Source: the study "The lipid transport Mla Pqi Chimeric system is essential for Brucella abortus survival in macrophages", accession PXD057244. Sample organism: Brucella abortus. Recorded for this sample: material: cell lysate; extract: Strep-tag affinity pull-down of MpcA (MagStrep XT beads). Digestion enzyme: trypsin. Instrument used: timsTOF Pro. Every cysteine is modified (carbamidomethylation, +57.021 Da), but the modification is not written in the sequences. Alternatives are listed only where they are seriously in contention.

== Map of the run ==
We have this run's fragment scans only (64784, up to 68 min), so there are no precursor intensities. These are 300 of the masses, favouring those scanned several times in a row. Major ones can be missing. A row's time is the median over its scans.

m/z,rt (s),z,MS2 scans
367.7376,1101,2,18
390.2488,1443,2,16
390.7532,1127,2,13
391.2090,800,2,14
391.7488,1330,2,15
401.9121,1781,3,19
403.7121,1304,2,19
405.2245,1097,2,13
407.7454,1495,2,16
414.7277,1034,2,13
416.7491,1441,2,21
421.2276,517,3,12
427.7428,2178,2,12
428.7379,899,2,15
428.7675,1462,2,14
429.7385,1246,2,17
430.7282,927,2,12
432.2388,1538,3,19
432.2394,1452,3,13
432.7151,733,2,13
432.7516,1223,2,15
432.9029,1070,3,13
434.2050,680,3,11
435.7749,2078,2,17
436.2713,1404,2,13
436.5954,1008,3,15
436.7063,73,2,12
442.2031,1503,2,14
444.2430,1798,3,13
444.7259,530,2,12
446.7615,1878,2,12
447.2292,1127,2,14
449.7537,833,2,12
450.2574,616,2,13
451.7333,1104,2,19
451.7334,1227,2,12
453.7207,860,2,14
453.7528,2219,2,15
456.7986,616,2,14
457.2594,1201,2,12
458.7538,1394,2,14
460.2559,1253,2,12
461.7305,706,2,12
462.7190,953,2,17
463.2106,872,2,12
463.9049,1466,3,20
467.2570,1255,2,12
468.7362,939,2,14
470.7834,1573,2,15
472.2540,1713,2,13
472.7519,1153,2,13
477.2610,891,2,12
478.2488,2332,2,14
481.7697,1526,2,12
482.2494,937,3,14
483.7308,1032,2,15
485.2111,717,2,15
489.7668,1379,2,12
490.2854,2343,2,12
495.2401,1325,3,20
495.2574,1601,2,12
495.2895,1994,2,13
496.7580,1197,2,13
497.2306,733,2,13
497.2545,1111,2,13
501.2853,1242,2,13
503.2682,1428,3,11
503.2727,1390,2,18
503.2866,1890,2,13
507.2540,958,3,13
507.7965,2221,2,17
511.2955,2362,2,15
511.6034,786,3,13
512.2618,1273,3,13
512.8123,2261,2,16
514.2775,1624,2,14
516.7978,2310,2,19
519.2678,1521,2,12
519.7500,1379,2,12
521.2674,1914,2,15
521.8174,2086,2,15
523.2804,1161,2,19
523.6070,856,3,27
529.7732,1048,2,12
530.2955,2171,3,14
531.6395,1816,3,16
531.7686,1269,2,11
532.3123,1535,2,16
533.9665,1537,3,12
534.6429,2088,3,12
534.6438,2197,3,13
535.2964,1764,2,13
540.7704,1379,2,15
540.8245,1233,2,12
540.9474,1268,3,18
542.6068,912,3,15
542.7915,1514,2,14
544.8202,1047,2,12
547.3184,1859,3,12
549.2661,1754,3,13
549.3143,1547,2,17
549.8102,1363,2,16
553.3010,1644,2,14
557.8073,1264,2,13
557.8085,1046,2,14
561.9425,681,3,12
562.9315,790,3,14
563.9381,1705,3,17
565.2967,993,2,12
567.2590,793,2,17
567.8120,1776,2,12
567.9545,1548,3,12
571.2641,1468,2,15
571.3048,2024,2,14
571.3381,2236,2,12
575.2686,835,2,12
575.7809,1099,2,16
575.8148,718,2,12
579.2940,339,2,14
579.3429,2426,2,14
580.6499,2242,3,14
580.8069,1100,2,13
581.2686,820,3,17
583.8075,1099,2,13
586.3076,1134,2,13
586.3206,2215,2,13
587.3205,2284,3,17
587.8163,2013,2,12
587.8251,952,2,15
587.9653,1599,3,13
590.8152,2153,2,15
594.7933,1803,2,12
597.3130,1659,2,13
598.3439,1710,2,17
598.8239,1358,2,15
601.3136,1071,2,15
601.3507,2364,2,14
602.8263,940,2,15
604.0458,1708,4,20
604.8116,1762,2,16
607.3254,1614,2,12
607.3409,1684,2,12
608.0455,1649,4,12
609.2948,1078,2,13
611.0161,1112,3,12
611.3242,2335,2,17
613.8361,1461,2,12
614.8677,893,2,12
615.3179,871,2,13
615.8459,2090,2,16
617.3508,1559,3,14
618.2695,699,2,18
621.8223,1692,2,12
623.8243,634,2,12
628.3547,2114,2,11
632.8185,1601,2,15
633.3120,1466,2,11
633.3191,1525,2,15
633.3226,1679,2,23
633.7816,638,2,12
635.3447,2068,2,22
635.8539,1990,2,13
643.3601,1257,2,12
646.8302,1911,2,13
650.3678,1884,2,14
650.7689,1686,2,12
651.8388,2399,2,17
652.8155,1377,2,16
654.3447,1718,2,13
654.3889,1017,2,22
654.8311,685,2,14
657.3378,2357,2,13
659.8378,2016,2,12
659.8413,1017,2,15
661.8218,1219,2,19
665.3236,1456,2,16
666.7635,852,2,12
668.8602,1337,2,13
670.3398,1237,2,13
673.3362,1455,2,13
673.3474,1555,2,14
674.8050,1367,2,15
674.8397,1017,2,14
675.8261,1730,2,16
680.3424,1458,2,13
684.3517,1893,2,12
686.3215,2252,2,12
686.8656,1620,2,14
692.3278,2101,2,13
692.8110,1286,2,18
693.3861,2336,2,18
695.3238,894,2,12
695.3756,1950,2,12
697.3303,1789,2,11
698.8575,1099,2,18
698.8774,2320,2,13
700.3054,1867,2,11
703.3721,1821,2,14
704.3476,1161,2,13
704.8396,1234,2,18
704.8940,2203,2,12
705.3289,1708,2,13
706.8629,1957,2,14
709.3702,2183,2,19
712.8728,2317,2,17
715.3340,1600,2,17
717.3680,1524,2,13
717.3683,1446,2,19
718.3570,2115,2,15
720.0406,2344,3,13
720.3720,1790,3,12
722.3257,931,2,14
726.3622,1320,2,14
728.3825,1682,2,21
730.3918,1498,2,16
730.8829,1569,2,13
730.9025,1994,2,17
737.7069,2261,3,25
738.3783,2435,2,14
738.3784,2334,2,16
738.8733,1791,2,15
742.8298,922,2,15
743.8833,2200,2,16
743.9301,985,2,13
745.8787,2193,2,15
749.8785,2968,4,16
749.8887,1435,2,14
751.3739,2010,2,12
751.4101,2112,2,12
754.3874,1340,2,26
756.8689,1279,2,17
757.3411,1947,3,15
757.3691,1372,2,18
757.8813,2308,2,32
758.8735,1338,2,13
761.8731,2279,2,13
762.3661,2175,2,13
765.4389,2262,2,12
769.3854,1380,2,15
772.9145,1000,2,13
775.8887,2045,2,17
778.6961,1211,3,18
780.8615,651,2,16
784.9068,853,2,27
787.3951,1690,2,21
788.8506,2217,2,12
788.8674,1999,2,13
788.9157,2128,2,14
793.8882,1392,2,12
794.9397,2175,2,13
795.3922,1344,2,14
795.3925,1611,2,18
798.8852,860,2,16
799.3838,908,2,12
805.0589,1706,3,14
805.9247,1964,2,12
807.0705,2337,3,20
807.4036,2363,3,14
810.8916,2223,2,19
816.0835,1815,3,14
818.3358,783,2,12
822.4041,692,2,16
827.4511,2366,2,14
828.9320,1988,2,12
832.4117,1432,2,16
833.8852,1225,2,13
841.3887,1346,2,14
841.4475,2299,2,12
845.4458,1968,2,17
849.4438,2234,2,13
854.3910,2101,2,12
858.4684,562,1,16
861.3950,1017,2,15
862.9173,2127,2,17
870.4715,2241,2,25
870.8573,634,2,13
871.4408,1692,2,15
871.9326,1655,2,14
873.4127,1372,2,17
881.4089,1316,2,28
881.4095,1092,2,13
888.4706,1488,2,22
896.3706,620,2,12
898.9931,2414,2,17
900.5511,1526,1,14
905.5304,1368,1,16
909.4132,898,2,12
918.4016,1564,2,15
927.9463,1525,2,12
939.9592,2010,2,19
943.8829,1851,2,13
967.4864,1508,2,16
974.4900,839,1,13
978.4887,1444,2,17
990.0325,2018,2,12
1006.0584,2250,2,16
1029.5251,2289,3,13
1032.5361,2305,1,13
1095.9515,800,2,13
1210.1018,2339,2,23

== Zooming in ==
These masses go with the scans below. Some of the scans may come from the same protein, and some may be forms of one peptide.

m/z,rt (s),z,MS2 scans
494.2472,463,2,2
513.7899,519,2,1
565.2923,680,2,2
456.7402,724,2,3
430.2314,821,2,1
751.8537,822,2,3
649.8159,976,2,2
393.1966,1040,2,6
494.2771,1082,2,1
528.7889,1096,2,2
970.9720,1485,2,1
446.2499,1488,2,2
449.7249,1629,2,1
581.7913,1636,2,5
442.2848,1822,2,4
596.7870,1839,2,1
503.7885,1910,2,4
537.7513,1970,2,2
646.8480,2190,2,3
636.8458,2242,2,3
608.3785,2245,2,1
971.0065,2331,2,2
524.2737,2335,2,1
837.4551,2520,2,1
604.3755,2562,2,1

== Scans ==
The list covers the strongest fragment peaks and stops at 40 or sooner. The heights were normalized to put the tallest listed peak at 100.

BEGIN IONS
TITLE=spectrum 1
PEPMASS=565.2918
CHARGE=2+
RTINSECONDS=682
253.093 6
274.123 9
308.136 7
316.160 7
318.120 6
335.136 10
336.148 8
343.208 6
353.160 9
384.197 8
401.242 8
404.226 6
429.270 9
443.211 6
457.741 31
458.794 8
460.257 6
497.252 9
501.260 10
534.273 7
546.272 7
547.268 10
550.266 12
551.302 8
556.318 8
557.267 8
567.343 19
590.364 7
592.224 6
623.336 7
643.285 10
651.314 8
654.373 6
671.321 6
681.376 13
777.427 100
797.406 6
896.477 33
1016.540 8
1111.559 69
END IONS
Sequences that fit:
* QSHPLYASAR: 99%
Assignments:
y4	404.226
y7	777.427
y8²⁺	457.741
y9²⁺	501.260
b3	353.160
b7	797.406
y3-NH3	316.160
y5-NH3	550.266
y8-H2O	896.477
b5-NH3	546.272

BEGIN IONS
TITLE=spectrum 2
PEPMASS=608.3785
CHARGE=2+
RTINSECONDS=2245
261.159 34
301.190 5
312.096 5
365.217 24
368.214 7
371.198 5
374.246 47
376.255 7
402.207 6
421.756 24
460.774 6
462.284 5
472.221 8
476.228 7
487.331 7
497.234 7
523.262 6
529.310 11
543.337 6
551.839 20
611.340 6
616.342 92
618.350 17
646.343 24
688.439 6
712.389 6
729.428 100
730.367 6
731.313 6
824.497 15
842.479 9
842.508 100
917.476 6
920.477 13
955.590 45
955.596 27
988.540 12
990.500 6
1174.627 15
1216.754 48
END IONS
Sequences that fit:
* LFILLSKPER: 99%
Assignments:
y4	529.310
y5	616.342
y6	729.428
y6²⁺	365.217
y7	842.508
y7²⁺	421.756
y8	955.596
y9²⁺	551.839
b2	261.159
b3	374.246
b4	487.331
y6-NH3	712.389
y7-H2O	824.497

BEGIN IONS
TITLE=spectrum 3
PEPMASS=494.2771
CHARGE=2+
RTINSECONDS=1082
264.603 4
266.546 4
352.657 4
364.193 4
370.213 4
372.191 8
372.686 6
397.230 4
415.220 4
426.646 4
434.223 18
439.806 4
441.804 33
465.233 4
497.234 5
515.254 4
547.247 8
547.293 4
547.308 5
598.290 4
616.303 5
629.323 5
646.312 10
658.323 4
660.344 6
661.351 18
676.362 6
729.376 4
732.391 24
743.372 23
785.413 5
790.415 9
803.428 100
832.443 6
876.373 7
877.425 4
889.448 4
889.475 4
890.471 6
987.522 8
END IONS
Sequences that fit:
* AIAANLASEK: 99%
Assignments:
y4	434.223
y5	547.308
y6	661.351
y7	732.391
y8	803.428
y8-H2O	785.413

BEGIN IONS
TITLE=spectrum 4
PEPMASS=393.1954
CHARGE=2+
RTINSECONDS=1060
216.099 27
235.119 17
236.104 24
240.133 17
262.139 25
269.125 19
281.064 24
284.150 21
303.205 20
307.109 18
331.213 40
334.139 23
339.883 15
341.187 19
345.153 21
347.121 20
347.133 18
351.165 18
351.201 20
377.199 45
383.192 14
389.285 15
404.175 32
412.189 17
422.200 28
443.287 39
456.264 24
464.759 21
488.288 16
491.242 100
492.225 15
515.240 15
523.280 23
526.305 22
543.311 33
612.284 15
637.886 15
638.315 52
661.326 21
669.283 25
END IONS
Sequences that fit:
* FDAYAAK: 90%
Assignments:
y5	523.280
y6	638.315
b3	334.139

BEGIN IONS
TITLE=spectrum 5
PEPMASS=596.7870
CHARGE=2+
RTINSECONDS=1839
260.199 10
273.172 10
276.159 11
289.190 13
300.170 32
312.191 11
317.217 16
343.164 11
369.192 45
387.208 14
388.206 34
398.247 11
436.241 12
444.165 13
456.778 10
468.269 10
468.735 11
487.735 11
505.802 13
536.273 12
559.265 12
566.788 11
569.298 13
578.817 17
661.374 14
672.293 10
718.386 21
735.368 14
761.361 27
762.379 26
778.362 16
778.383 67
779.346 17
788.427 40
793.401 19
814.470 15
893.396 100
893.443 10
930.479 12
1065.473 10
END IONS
Sequences that fit:
* IWNEMSDGLK: 90%
Assignments:
y2	260.199
y3	317.217
y7	779.346
y8	893.396
b2	300.170
y7-H2O	761.361

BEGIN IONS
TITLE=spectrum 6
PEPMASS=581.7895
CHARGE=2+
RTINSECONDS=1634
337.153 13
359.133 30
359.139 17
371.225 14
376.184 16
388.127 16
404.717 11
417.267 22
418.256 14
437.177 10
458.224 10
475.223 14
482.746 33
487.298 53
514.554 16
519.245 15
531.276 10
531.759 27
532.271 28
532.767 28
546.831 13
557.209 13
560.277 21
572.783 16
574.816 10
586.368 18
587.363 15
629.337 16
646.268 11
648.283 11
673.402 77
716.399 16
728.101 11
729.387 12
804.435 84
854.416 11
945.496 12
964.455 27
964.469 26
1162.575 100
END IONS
Sequences that fit:
* TPCMSVAQLR: 99%
Assignments:
y4	487.298
y5	586.368
y6	673.402
y7	804.435
y8	964.469
y8²⁺	482.746
y9²⁺	531.276
b3	359.139
precursor-H2O²⁺	572.783
precursor	1162.575
int. PCMSVA	646.268

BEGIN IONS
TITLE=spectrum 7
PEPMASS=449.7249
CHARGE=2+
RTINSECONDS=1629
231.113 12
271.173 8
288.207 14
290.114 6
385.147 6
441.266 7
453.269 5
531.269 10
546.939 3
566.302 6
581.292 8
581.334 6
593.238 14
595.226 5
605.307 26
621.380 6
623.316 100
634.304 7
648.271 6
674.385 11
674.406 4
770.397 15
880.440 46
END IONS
Sequences that fit:
* QFGDYLR: 99%
Assignments:
y2	288.207
y4	566.302
y5	623.316
y6	770.397
y2-NH3	271.173
y5-H2O	605.307
b5-H2O	593.238

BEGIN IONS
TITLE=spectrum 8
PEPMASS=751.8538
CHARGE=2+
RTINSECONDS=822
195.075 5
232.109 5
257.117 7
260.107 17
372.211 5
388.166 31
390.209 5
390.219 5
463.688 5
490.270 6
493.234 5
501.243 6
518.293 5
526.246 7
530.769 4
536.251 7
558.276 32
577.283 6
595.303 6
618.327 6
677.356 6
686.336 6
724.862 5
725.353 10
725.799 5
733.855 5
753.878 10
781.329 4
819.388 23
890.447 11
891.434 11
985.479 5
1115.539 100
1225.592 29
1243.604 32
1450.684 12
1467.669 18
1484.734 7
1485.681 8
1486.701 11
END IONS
Sequences that fit:
* MQQPQANSDIQSR: 99%
Assignments:
y3	390.209
y5	618.327
y7	819.388
y8	890.447
y10	1115.539
y10²⁺	558.276
y11	1243.604
y12²⁺	686.336
b2	260.107
b3	388.166
y9-NH3²⁺	501.243
y11-H2O	1225.592
b7-NH3	781.329
a2	232.109

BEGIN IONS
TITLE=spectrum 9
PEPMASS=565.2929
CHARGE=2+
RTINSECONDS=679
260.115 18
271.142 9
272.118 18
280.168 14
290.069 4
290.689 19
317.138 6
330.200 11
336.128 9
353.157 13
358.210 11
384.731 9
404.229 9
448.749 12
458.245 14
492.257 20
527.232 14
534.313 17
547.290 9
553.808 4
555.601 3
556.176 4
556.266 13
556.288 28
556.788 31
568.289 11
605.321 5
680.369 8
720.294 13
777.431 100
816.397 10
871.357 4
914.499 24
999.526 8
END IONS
The same precursor as scan 1 and at about the same time. Shared peaks include that scan's b3, y4 and y7.
Sequences that fit:
* QSHPLYASAR: 90%
Assignments:
y4	404.229
y6	680.369
y7	777.431
y8	914.499
b3	353.157
y8-H2O²⁺	448.749
y9-H2O²⁺	492.257
b3-NH3	336.128
precursor-H2O²⁺	556.288
precursor-NH3²⁺	556.788

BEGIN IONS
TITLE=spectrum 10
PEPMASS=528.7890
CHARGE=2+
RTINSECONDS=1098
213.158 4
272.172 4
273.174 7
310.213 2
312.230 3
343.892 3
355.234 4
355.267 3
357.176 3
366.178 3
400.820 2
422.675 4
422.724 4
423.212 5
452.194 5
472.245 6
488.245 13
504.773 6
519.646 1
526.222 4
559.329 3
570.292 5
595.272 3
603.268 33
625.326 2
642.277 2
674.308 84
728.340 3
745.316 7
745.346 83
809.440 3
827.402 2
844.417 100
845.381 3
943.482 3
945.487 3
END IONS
Sequences that fit:
* LVVAADSEPR: 99%
Assignments:
y2	272.172
y4	488.245
y5	603.268
y6	674.308
y7	745.346
y8	844.417
y9	943.482
y9²⁺	472.245
b2	213.158
b3	312.230
int. VAAD	357.176

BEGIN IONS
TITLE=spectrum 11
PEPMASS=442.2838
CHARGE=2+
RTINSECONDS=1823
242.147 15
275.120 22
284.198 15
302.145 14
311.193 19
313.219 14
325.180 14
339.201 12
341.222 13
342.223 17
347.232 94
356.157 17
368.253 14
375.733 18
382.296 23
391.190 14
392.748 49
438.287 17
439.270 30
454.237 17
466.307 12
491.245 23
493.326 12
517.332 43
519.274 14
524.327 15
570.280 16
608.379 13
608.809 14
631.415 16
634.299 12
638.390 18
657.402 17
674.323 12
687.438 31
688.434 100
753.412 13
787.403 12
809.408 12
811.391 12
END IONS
Sequences that fit:
* VPGLAVISK: 99%
Assignments:
y3	347.232
y5	517.332
y7	687.438
y8²⁺	392.748
int. LAV	284.198
int. PGLA	339.201

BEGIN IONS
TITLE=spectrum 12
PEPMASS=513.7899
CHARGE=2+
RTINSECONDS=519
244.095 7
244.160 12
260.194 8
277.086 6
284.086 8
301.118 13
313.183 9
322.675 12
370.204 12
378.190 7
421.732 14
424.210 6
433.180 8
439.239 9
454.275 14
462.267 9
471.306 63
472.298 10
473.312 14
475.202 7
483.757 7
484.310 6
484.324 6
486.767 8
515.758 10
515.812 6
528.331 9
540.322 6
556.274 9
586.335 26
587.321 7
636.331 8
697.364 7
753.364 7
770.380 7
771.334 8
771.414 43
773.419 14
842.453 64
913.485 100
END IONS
Sequences that fit:
* LAAGQDPAKR: 99%
Assignments:
y4	471.306
y5	586.335
y7	771.414
y8	842.453
y8²⁺	421.732
y9	913.485
b4	313.183
b6	556.274
y4-NH3	454.275
y6-NH3	697.364
int. QD	244.095

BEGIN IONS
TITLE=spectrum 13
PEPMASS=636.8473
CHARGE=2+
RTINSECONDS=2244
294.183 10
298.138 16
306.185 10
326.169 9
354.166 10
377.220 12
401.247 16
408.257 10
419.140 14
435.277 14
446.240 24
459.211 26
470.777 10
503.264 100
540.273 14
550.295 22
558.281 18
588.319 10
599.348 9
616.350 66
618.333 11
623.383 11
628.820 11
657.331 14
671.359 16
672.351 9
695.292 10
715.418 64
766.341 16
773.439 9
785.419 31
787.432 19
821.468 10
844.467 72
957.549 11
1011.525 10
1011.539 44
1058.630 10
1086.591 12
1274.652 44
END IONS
Sequences that fit:
* VSELEVLGPAMK: 99%
Assignments:
y4	446.240
y5	503.264
y6	616.350
y7	715.418
y8	844.467
y9	957.549
y10	1086.591
b5	558.281
b3-H2O	298.138
b5-H2O	540.273
int. SELE	459.211

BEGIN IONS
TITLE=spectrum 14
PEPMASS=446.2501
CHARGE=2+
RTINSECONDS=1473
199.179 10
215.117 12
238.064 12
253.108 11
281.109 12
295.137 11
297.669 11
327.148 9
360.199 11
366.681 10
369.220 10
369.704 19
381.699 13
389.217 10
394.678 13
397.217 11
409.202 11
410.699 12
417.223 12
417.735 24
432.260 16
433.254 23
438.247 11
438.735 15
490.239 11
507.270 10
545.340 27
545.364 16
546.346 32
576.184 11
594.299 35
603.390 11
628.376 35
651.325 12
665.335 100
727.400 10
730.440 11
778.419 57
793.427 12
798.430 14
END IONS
Sequences that fit: no reliable match
Several fragments fit a peptide of similar m/z: ILASFGQR, charge 2, m/z 446.25; its peaks: y3 360.199, y4 507.270, y5 594.299, y6 665.335, y7 778.419

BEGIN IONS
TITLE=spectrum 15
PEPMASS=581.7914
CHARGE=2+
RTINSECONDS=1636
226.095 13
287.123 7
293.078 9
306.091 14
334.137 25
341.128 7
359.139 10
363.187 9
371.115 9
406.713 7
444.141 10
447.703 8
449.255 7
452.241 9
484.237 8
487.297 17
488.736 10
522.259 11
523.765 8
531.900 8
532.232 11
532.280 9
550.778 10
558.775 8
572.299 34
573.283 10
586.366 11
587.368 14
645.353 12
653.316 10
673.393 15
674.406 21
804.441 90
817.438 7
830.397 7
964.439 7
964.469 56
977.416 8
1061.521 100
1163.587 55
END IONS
The same precursor as scan 6 and at about the same time. Recurring here: that scan's b3, y4, y5, y6, y7 and y8.
Sequences that fit:
* TPCMSVAQLR: 99%
Assignments:
y4	487.297
y5	586.366
y6	673.393
y7	804.441
y8	964.469
y9	1061.521
b3	359.139
y9-H2O²⁺	522.259
b3-H2O	341.128
precursor-NH3²⁺	573.283

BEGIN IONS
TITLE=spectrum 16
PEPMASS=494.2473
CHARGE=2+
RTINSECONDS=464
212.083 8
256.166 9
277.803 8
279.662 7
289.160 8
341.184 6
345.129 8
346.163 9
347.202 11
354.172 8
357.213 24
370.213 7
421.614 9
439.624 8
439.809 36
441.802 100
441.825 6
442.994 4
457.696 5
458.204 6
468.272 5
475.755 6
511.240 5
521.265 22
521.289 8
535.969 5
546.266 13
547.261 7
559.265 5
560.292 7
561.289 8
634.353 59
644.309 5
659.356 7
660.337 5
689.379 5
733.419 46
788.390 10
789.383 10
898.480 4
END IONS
Sequences that fit:
* AQEIAGENR: 90%
Assignments:
y2	289.160
y5	546.266
y6	659.356
y7	788.390
y4-NH3	458.204

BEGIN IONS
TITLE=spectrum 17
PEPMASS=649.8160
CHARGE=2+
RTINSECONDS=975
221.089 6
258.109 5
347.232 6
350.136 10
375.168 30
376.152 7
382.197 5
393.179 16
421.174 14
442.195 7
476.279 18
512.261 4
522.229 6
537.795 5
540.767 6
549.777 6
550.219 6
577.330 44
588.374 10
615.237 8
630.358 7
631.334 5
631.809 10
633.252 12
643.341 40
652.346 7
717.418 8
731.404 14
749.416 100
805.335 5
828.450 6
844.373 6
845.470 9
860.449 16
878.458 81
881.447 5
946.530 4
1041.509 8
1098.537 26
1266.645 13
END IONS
Sequences that fit:
* EAGYETATTTVR: 99%
Assignments:
y4	476.279
y5	577.330
y7	749.416
y8	878.458
y9	1041.509
y10	1098.537
y10²⁺	549.777
b3	258.109
b4	421.174
b5	550.219
y6-H2O	630.358
y6-NH3	631.334
y7-H2O	731.404
y8-H2O	860.449
y9-H2O²⁺	512.261
y10-H2O²⁺	540.767
b6-H2O	633.252
b8-H2O	805.335
a4	393.179
int. GYE	350.136

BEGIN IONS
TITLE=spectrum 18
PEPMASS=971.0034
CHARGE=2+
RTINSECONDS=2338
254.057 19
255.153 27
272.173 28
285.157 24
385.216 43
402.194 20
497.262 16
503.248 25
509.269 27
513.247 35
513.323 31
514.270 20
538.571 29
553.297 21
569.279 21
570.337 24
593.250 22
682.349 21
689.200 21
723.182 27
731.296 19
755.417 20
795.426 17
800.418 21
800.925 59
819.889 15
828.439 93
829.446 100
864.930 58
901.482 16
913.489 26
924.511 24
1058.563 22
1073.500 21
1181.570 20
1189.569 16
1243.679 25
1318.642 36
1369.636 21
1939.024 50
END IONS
Sequences that fit:
* VIEPLAEAAYEGQGGLAPR: 90%
Assignments:
y2	272.173
y5	513.323
y6	570.337
y8	755.417
y13	1318.642
y16²⁺	800.418
y17²⁺	864.930

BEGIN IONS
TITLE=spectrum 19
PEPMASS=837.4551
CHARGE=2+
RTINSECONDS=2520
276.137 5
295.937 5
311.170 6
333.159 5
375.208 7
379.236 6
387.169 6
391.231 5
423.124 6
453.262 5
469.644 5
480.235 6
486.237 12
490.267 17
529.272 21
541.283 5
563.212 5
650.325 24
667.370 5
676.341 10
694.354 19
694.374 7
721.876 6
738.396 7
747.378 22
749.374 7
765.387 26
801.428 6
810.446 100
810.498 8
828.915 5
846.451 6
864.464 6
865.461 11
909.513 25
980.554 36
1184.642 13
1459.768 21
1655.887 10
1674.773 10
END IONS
Sequences that fit:
* TIFQGFAVPSTGPVPR: 90%
Assignments:
y8	810.446
y9	909.513
y10	980.554
y12	1184.642
y14	1459.768
b4	490.267
b6	694.354
b7	765.387
b8	864.464
y14-NH3²⁺	721.876
b5-H2O	529.272
b6-H2O	676.341
b7-H2O	747.378
b8-H2O	846.451

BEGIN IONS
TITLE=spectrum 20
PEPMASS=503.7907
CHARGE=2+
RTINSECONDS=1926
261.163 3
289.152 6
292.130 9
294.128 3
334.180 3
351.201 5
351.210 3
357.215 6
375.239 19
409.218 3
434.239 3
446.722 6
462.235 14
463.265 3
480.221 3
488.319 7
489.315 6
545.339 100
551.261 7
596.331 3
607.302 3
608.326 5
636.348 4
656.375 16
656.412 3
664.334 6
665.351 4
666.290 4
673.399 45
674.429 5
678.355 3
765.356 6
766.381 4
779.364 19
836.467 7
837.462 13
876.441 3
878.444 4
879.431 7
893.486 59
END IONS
Sequences that fit:
* LGYQGLSLR: 99%
Assignments:
y3	375.239
y4	488.319
y5	545.339
y6	673.399
y7	836.467
y8	893.486
b3	334.180
b4	462.235
y6-NH3	656.375
a4	434.239
int. YQ	292.130

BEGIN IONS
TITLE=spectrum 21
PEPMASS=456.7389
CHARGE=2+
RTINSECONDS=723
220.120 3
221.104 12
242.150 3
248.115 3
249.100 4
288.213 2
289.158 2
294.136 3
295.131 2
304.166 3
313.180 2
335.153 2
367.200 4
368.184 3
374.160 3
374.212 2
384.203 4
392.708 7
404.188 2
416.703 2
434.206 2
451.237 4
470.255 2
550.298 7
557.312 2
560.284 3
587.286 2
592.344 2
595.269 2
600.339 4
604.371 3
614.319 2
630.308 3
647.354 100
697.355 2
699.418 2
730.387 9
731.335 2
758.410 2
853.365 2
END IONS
Sequences that fit:
* QHPVFER: 99%
Assignments:
y2	304.166
y3	451.237
y4	550.298
y5	647.354
y6²⁺	392.708
y3-NH3	434.206
y6-NH3²⁺	384.203
b2-H2O	248.115
b2-NH3	249.100

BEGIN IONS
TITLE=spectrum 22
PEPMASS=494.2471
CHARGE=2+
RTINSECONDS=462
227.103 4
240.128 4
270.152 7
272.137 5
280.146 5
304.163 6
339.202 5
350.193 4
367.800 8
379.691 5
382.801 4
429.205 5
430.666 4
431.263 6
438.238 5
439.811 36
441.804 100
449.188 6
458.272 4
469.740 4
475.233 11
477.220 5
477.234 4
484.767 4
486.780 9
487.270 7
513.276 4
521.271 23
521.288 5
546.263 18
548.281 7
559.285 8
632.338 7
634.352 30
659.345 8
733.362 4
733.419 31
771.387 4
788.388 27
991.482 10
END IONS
Same precursor as scan 16 and at about the same time. Shared peaks include that scan's y5, y6 and y7.
Sequences that fit:
* AQEIAGENR: 99%
Assignments:
y4	475.233
y5	546.263
y6	659.345
y7	788.388
b5	513.276
y2-NH3	272.137

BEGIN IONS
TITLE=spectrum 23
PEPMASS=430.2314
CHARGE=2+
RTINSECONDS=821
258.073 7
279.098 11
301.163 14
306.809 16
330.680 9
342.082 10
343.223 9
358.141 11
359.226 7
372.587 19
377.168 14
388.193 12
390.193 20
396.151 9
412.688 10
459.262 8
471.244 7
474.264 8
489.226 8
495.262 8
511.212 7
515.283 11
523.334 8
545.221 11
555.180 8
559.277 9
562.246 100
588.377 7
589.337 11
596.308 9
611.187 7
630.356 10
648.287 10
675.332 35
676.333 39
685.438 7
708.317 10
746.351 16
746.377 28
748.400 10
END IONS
Sequences that fit:
* IAIDGGGEK: 99%
Assignments:
y4	390.193
y6	562.246
y7	675.332
y8	746.377
y6-NH3	545.221

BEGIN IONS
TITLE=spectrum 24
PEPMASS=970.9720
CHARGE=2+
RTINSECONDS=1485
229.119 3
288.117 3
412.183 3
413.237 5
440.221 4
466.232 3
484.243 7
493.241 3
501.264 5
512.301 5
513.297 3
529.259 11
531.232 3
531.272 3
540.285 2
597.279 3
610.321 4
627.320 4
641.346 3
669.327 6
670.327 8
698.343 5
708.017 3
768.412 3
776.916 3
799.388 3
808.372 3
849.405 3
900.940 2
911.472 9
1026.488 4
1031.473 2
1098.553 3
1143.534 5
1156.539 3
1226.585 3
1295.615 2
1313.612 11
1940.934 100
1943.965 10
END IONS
Sequences that fit:
* AATGEVVSAEDLGGGDVHTR: 90%
Assignments:
y4	512.301
y5	627.320
y9	911.472
y10	1026.488
y12	1226.585
y13	1313.612
y17²⁺	849.405
b6	529.259
b12	1143.534
y13-H2O	1295.615
b5-H2O	412.183
b7-H2O	610.321
a6	501.264
precursor	1940.934
int. TGE	288.117

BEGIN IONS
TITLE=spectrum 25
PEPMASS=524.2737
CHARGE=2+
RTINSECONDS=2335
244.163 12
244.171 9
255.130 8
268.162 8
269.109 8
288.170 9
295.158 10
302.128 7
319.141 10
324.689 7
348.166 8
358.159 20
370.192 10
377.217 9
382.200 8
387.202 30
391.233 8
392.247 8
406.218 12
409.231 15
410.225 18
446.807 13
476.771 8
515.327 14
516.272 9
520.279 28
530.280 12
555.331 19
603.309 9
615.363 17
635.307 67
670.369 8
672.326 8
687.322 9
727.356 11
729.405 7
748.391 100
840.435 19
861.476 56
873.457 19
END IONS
Sequences that fit:
* ADLLDEFPK: 99%
Assignments:
y3	391.233
y4	520.279
y5	635.307
y6	748.391
y7	861.476

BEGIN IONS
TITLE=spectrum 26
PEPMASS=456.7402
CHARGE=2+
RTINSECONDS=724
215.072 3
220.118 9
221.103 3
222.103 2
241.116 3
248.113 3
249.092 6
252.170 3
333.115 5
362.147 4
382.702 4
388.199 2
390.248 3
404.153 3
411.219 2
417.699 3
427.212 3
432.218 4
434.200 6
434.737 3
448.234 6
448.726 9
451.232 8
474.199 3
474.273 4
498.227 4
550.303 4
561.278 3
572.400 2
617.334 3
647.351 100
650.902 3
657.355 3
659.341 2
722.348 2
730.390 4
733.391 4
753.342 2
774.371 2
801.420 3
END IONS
Same precursor as scan 21 and at about the same time. The peaks in common include scan 21's y3, y4 and y5.
Sequences that fit:
* QHPVFER: 80%
Assignments:
y3	451.232
y4	550.303
y5	647.351
y3-NH3	434.200
b2-H2O	248.113

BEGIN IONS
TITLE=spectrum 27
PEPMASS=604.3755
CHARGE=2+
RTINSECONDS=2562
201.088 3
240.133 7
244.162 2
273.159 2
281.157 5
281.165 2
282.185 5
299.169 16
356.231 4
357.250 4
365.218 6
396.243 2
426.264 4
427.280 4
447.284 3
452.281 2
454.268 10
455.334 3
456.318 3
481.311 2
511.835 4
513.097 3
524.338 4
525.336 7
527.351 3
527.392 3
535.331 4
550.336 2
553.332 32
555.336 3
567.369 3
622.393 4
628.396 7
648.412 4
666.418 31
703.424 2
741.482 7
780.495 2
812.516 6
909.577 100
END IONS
Sequences that fit:
* NALPALTAVLPK: 99%
Assignments:
y2	244.162
y3	357.250
y4	456.318
y5	527.351
y6	628.396
y7	741.482
y8	812.516
y9	909.577
y10²⁺	511.835
b3	299.169
b3-H2O	281.157
int. PALTAV	553.332

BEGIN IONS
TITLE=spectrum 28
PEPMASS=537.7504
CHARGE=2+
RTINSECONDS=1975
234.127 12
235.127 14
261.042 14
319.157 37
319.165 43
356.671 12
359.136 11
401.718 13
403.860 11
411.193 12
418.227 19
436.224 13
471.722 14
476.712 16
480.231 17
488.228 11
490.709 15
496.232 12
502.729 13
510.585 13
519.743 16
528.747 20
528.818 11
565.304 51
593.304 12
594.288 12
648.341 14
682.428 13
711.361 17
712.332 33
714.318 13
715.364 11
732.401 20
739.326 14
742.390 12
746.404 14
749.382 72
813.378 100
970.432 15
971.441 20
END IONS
Sequences that fit: unknown

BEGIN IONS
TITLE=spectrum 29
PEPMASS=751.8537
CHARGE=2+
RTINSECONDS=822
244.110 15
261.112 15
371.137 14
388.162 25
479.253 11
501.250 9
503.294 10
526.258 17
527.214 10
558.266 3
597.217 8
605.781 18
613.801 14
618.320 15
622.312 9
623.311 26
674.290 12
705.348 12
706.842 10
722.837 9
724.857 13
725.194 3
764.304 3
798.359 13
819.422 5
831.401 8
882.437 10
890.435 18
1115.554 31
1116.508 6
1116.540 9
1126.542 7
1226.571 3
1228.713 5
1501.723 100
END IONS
The same precursor as scan 8 and at about the same time. Shared peaks include that scan's b3, y5, y8, y10 and y10²⁺.
Sequences that fit:
* MQQPQANSDIQSR: 99%
Assignments:
y4	503.294
y5	618.320
y6	705.348
y8	890.435
y10	1115.554
y10²⁺	558.266
y11²⁺	622.312
b3	388.162
b7	798.359
y11-NH3	1226.571
y11-NH3²⁺	613.801
b3-NH3	371.137

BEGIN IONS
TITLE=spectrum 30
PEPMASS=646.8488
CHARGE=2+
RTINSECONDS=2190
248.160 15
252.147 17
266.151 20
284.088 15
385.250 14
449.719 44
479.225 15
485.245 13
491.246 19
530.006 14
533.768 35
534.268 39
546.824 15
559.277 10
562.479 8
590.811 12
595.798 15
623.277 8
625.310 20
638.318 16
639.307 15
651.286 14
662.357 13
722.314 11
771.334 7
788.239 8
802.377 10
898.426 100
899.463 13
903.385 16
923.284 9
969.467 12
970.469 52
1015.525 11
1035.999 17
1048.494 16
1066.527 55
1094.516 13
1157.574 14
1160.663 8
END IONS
Sequences that fit:
* LLPAPYFNETK: 99%
Assignments:
y2	248.160
y4	491.246
y5	638.318
y7	898.426
y7²⁺	449.719
y8	969.467
y8²⁺	485.245
y9	1066.527
y9²⁺	533.768
y9-H2O	1048.494
b8-NH3	899.463
int. PAP	266.151
int. APYF	479.225
y9²⁺+i	534.268

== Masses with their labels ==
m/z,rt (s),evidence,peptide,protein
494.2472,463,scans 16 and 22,AQEIAGENR,Carboxyl transferase family protein (Q57FZ3)
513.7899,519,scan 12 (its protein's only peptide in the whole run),LAAGQDPAKR,"Transcriptional regulator, TetR family (Q579X0) (rests on one peptide)"
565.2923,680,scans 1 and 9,QSHPLYASAR,Carboxyl transferase family protein (Q57FZ3)
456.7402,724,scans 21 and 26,QHPVFER,Glutathione S-transferase family protein (Q57DR6)
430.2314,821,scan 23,IAIDGGGEK,Carboxyl transferase family protein (Q57FZ3)
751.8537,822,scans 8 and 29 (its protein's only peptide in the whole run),MQQPQANSDIQSR,ubiA (rests on one peptide)
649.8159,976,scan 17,EAGYETATTTVR,Chitooligosaccharide deacetylase (Q57F38)
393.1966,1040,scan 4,FDAYAAK,Glutathione S-transferase family protein (Q57DR6)
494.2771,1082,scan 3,AIAANLASEK,Carboxyl transferase family protein (Q57FZ3)
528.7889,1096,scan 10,LVVAADSEPR,"Peptide peptide ABC transporter, periplasmic peptide-binding protein (Q578R4)"
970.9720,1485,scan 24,AATGEVVSAEDLGGGDVHTR,Carboxyl transferase family protein (Q57FZ3)
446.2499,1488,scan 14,no label,-
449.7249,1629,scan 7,QFGDYLR,"Peptide peptide ABC transporter, periplasmic peptide-binding protein (Q578R4)"
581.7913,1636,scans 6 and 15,TPCMSVAQLR,Chitooligosaccharide deacetylase (Q57F38)
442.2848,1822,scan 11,VPGLAVISK,"Peptide peptide ABC transporter, periplasmic peptide-binding protein (Q578R4)"
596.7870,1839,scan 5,IWNEMSDGLK,Glutathione S-transferase family protein (Q57DR6)
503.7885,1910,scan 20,LGYQGLSLR,Chitooligosaccharide deacetylase (Q57F38)
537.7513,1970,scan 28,no label,-
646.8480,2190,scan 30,LLPAPYFNETK,"Peptide peptide ABC transporter, periplasmic peptide-binding protein (Q578R4)"
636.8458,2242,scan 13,VSELEVLGPAMK,Glutathione S-transferase family protein (Q57DR6)
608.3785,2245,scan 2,LFILLSKPER,Glutathione S-transferase family protein (Q57DR6)
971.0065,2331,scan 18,VIEPLAEAAYEGQGGLAPR,"Peptide peptide ABC transporter, periplasmic peptide-binding protein (Q578R4)"
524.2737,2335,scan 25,ADLLDEFPK,Glutathione S-transferase family protein (Q57DR6)
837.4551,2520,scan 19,TIFQGFAVPSTGPVPR,"Peptide peptide ABC transporter, periplasmic peptide-binding protein (Q578R4)"
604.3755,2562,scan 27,NALPALTAVLPK,"Peptide peptide ABC transporter, periplasmic peptide-binding protein (Q578R4)"

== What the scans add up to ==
- Scans 1, 3, 9, 16, 22, 23 and 24: 5 peptides of Carboxyl transferase family protein (BruAb1_0019, Q57FZ3). These scans cover residues 35-43, 128-136, 221-240, 261-270 and 488-497 of its 535 residues.
- Scans 2, 4, 5, 13, 21 and 25: 6 peptides of Glutathione S-transferase family protein (BruAb1_0852, Q57DR6). These scans cover residues 95-116, 174-189 and 192-208 of its 215 residues. Scan 26 may belong here too.
- Scans 6, 15, 17 and 20: 3 peptides of Chitooligosaccharide deacetylase (BruAb1_0346, Q57F38). These scans cover residues 41-49, 114-123 and 189-200 of its 233 residues.
- Scans 7, 10, 11, 18, 19, 27 and 30: 7 peptides of Peptide peptide ABC transporter, periplasmic peptide-binding protein (BruAb2_0446, Q578R4). These scans cover residues 40-49, 68-86, 169-180, 272-280, 321-336 and 378-395 of its 537 residues.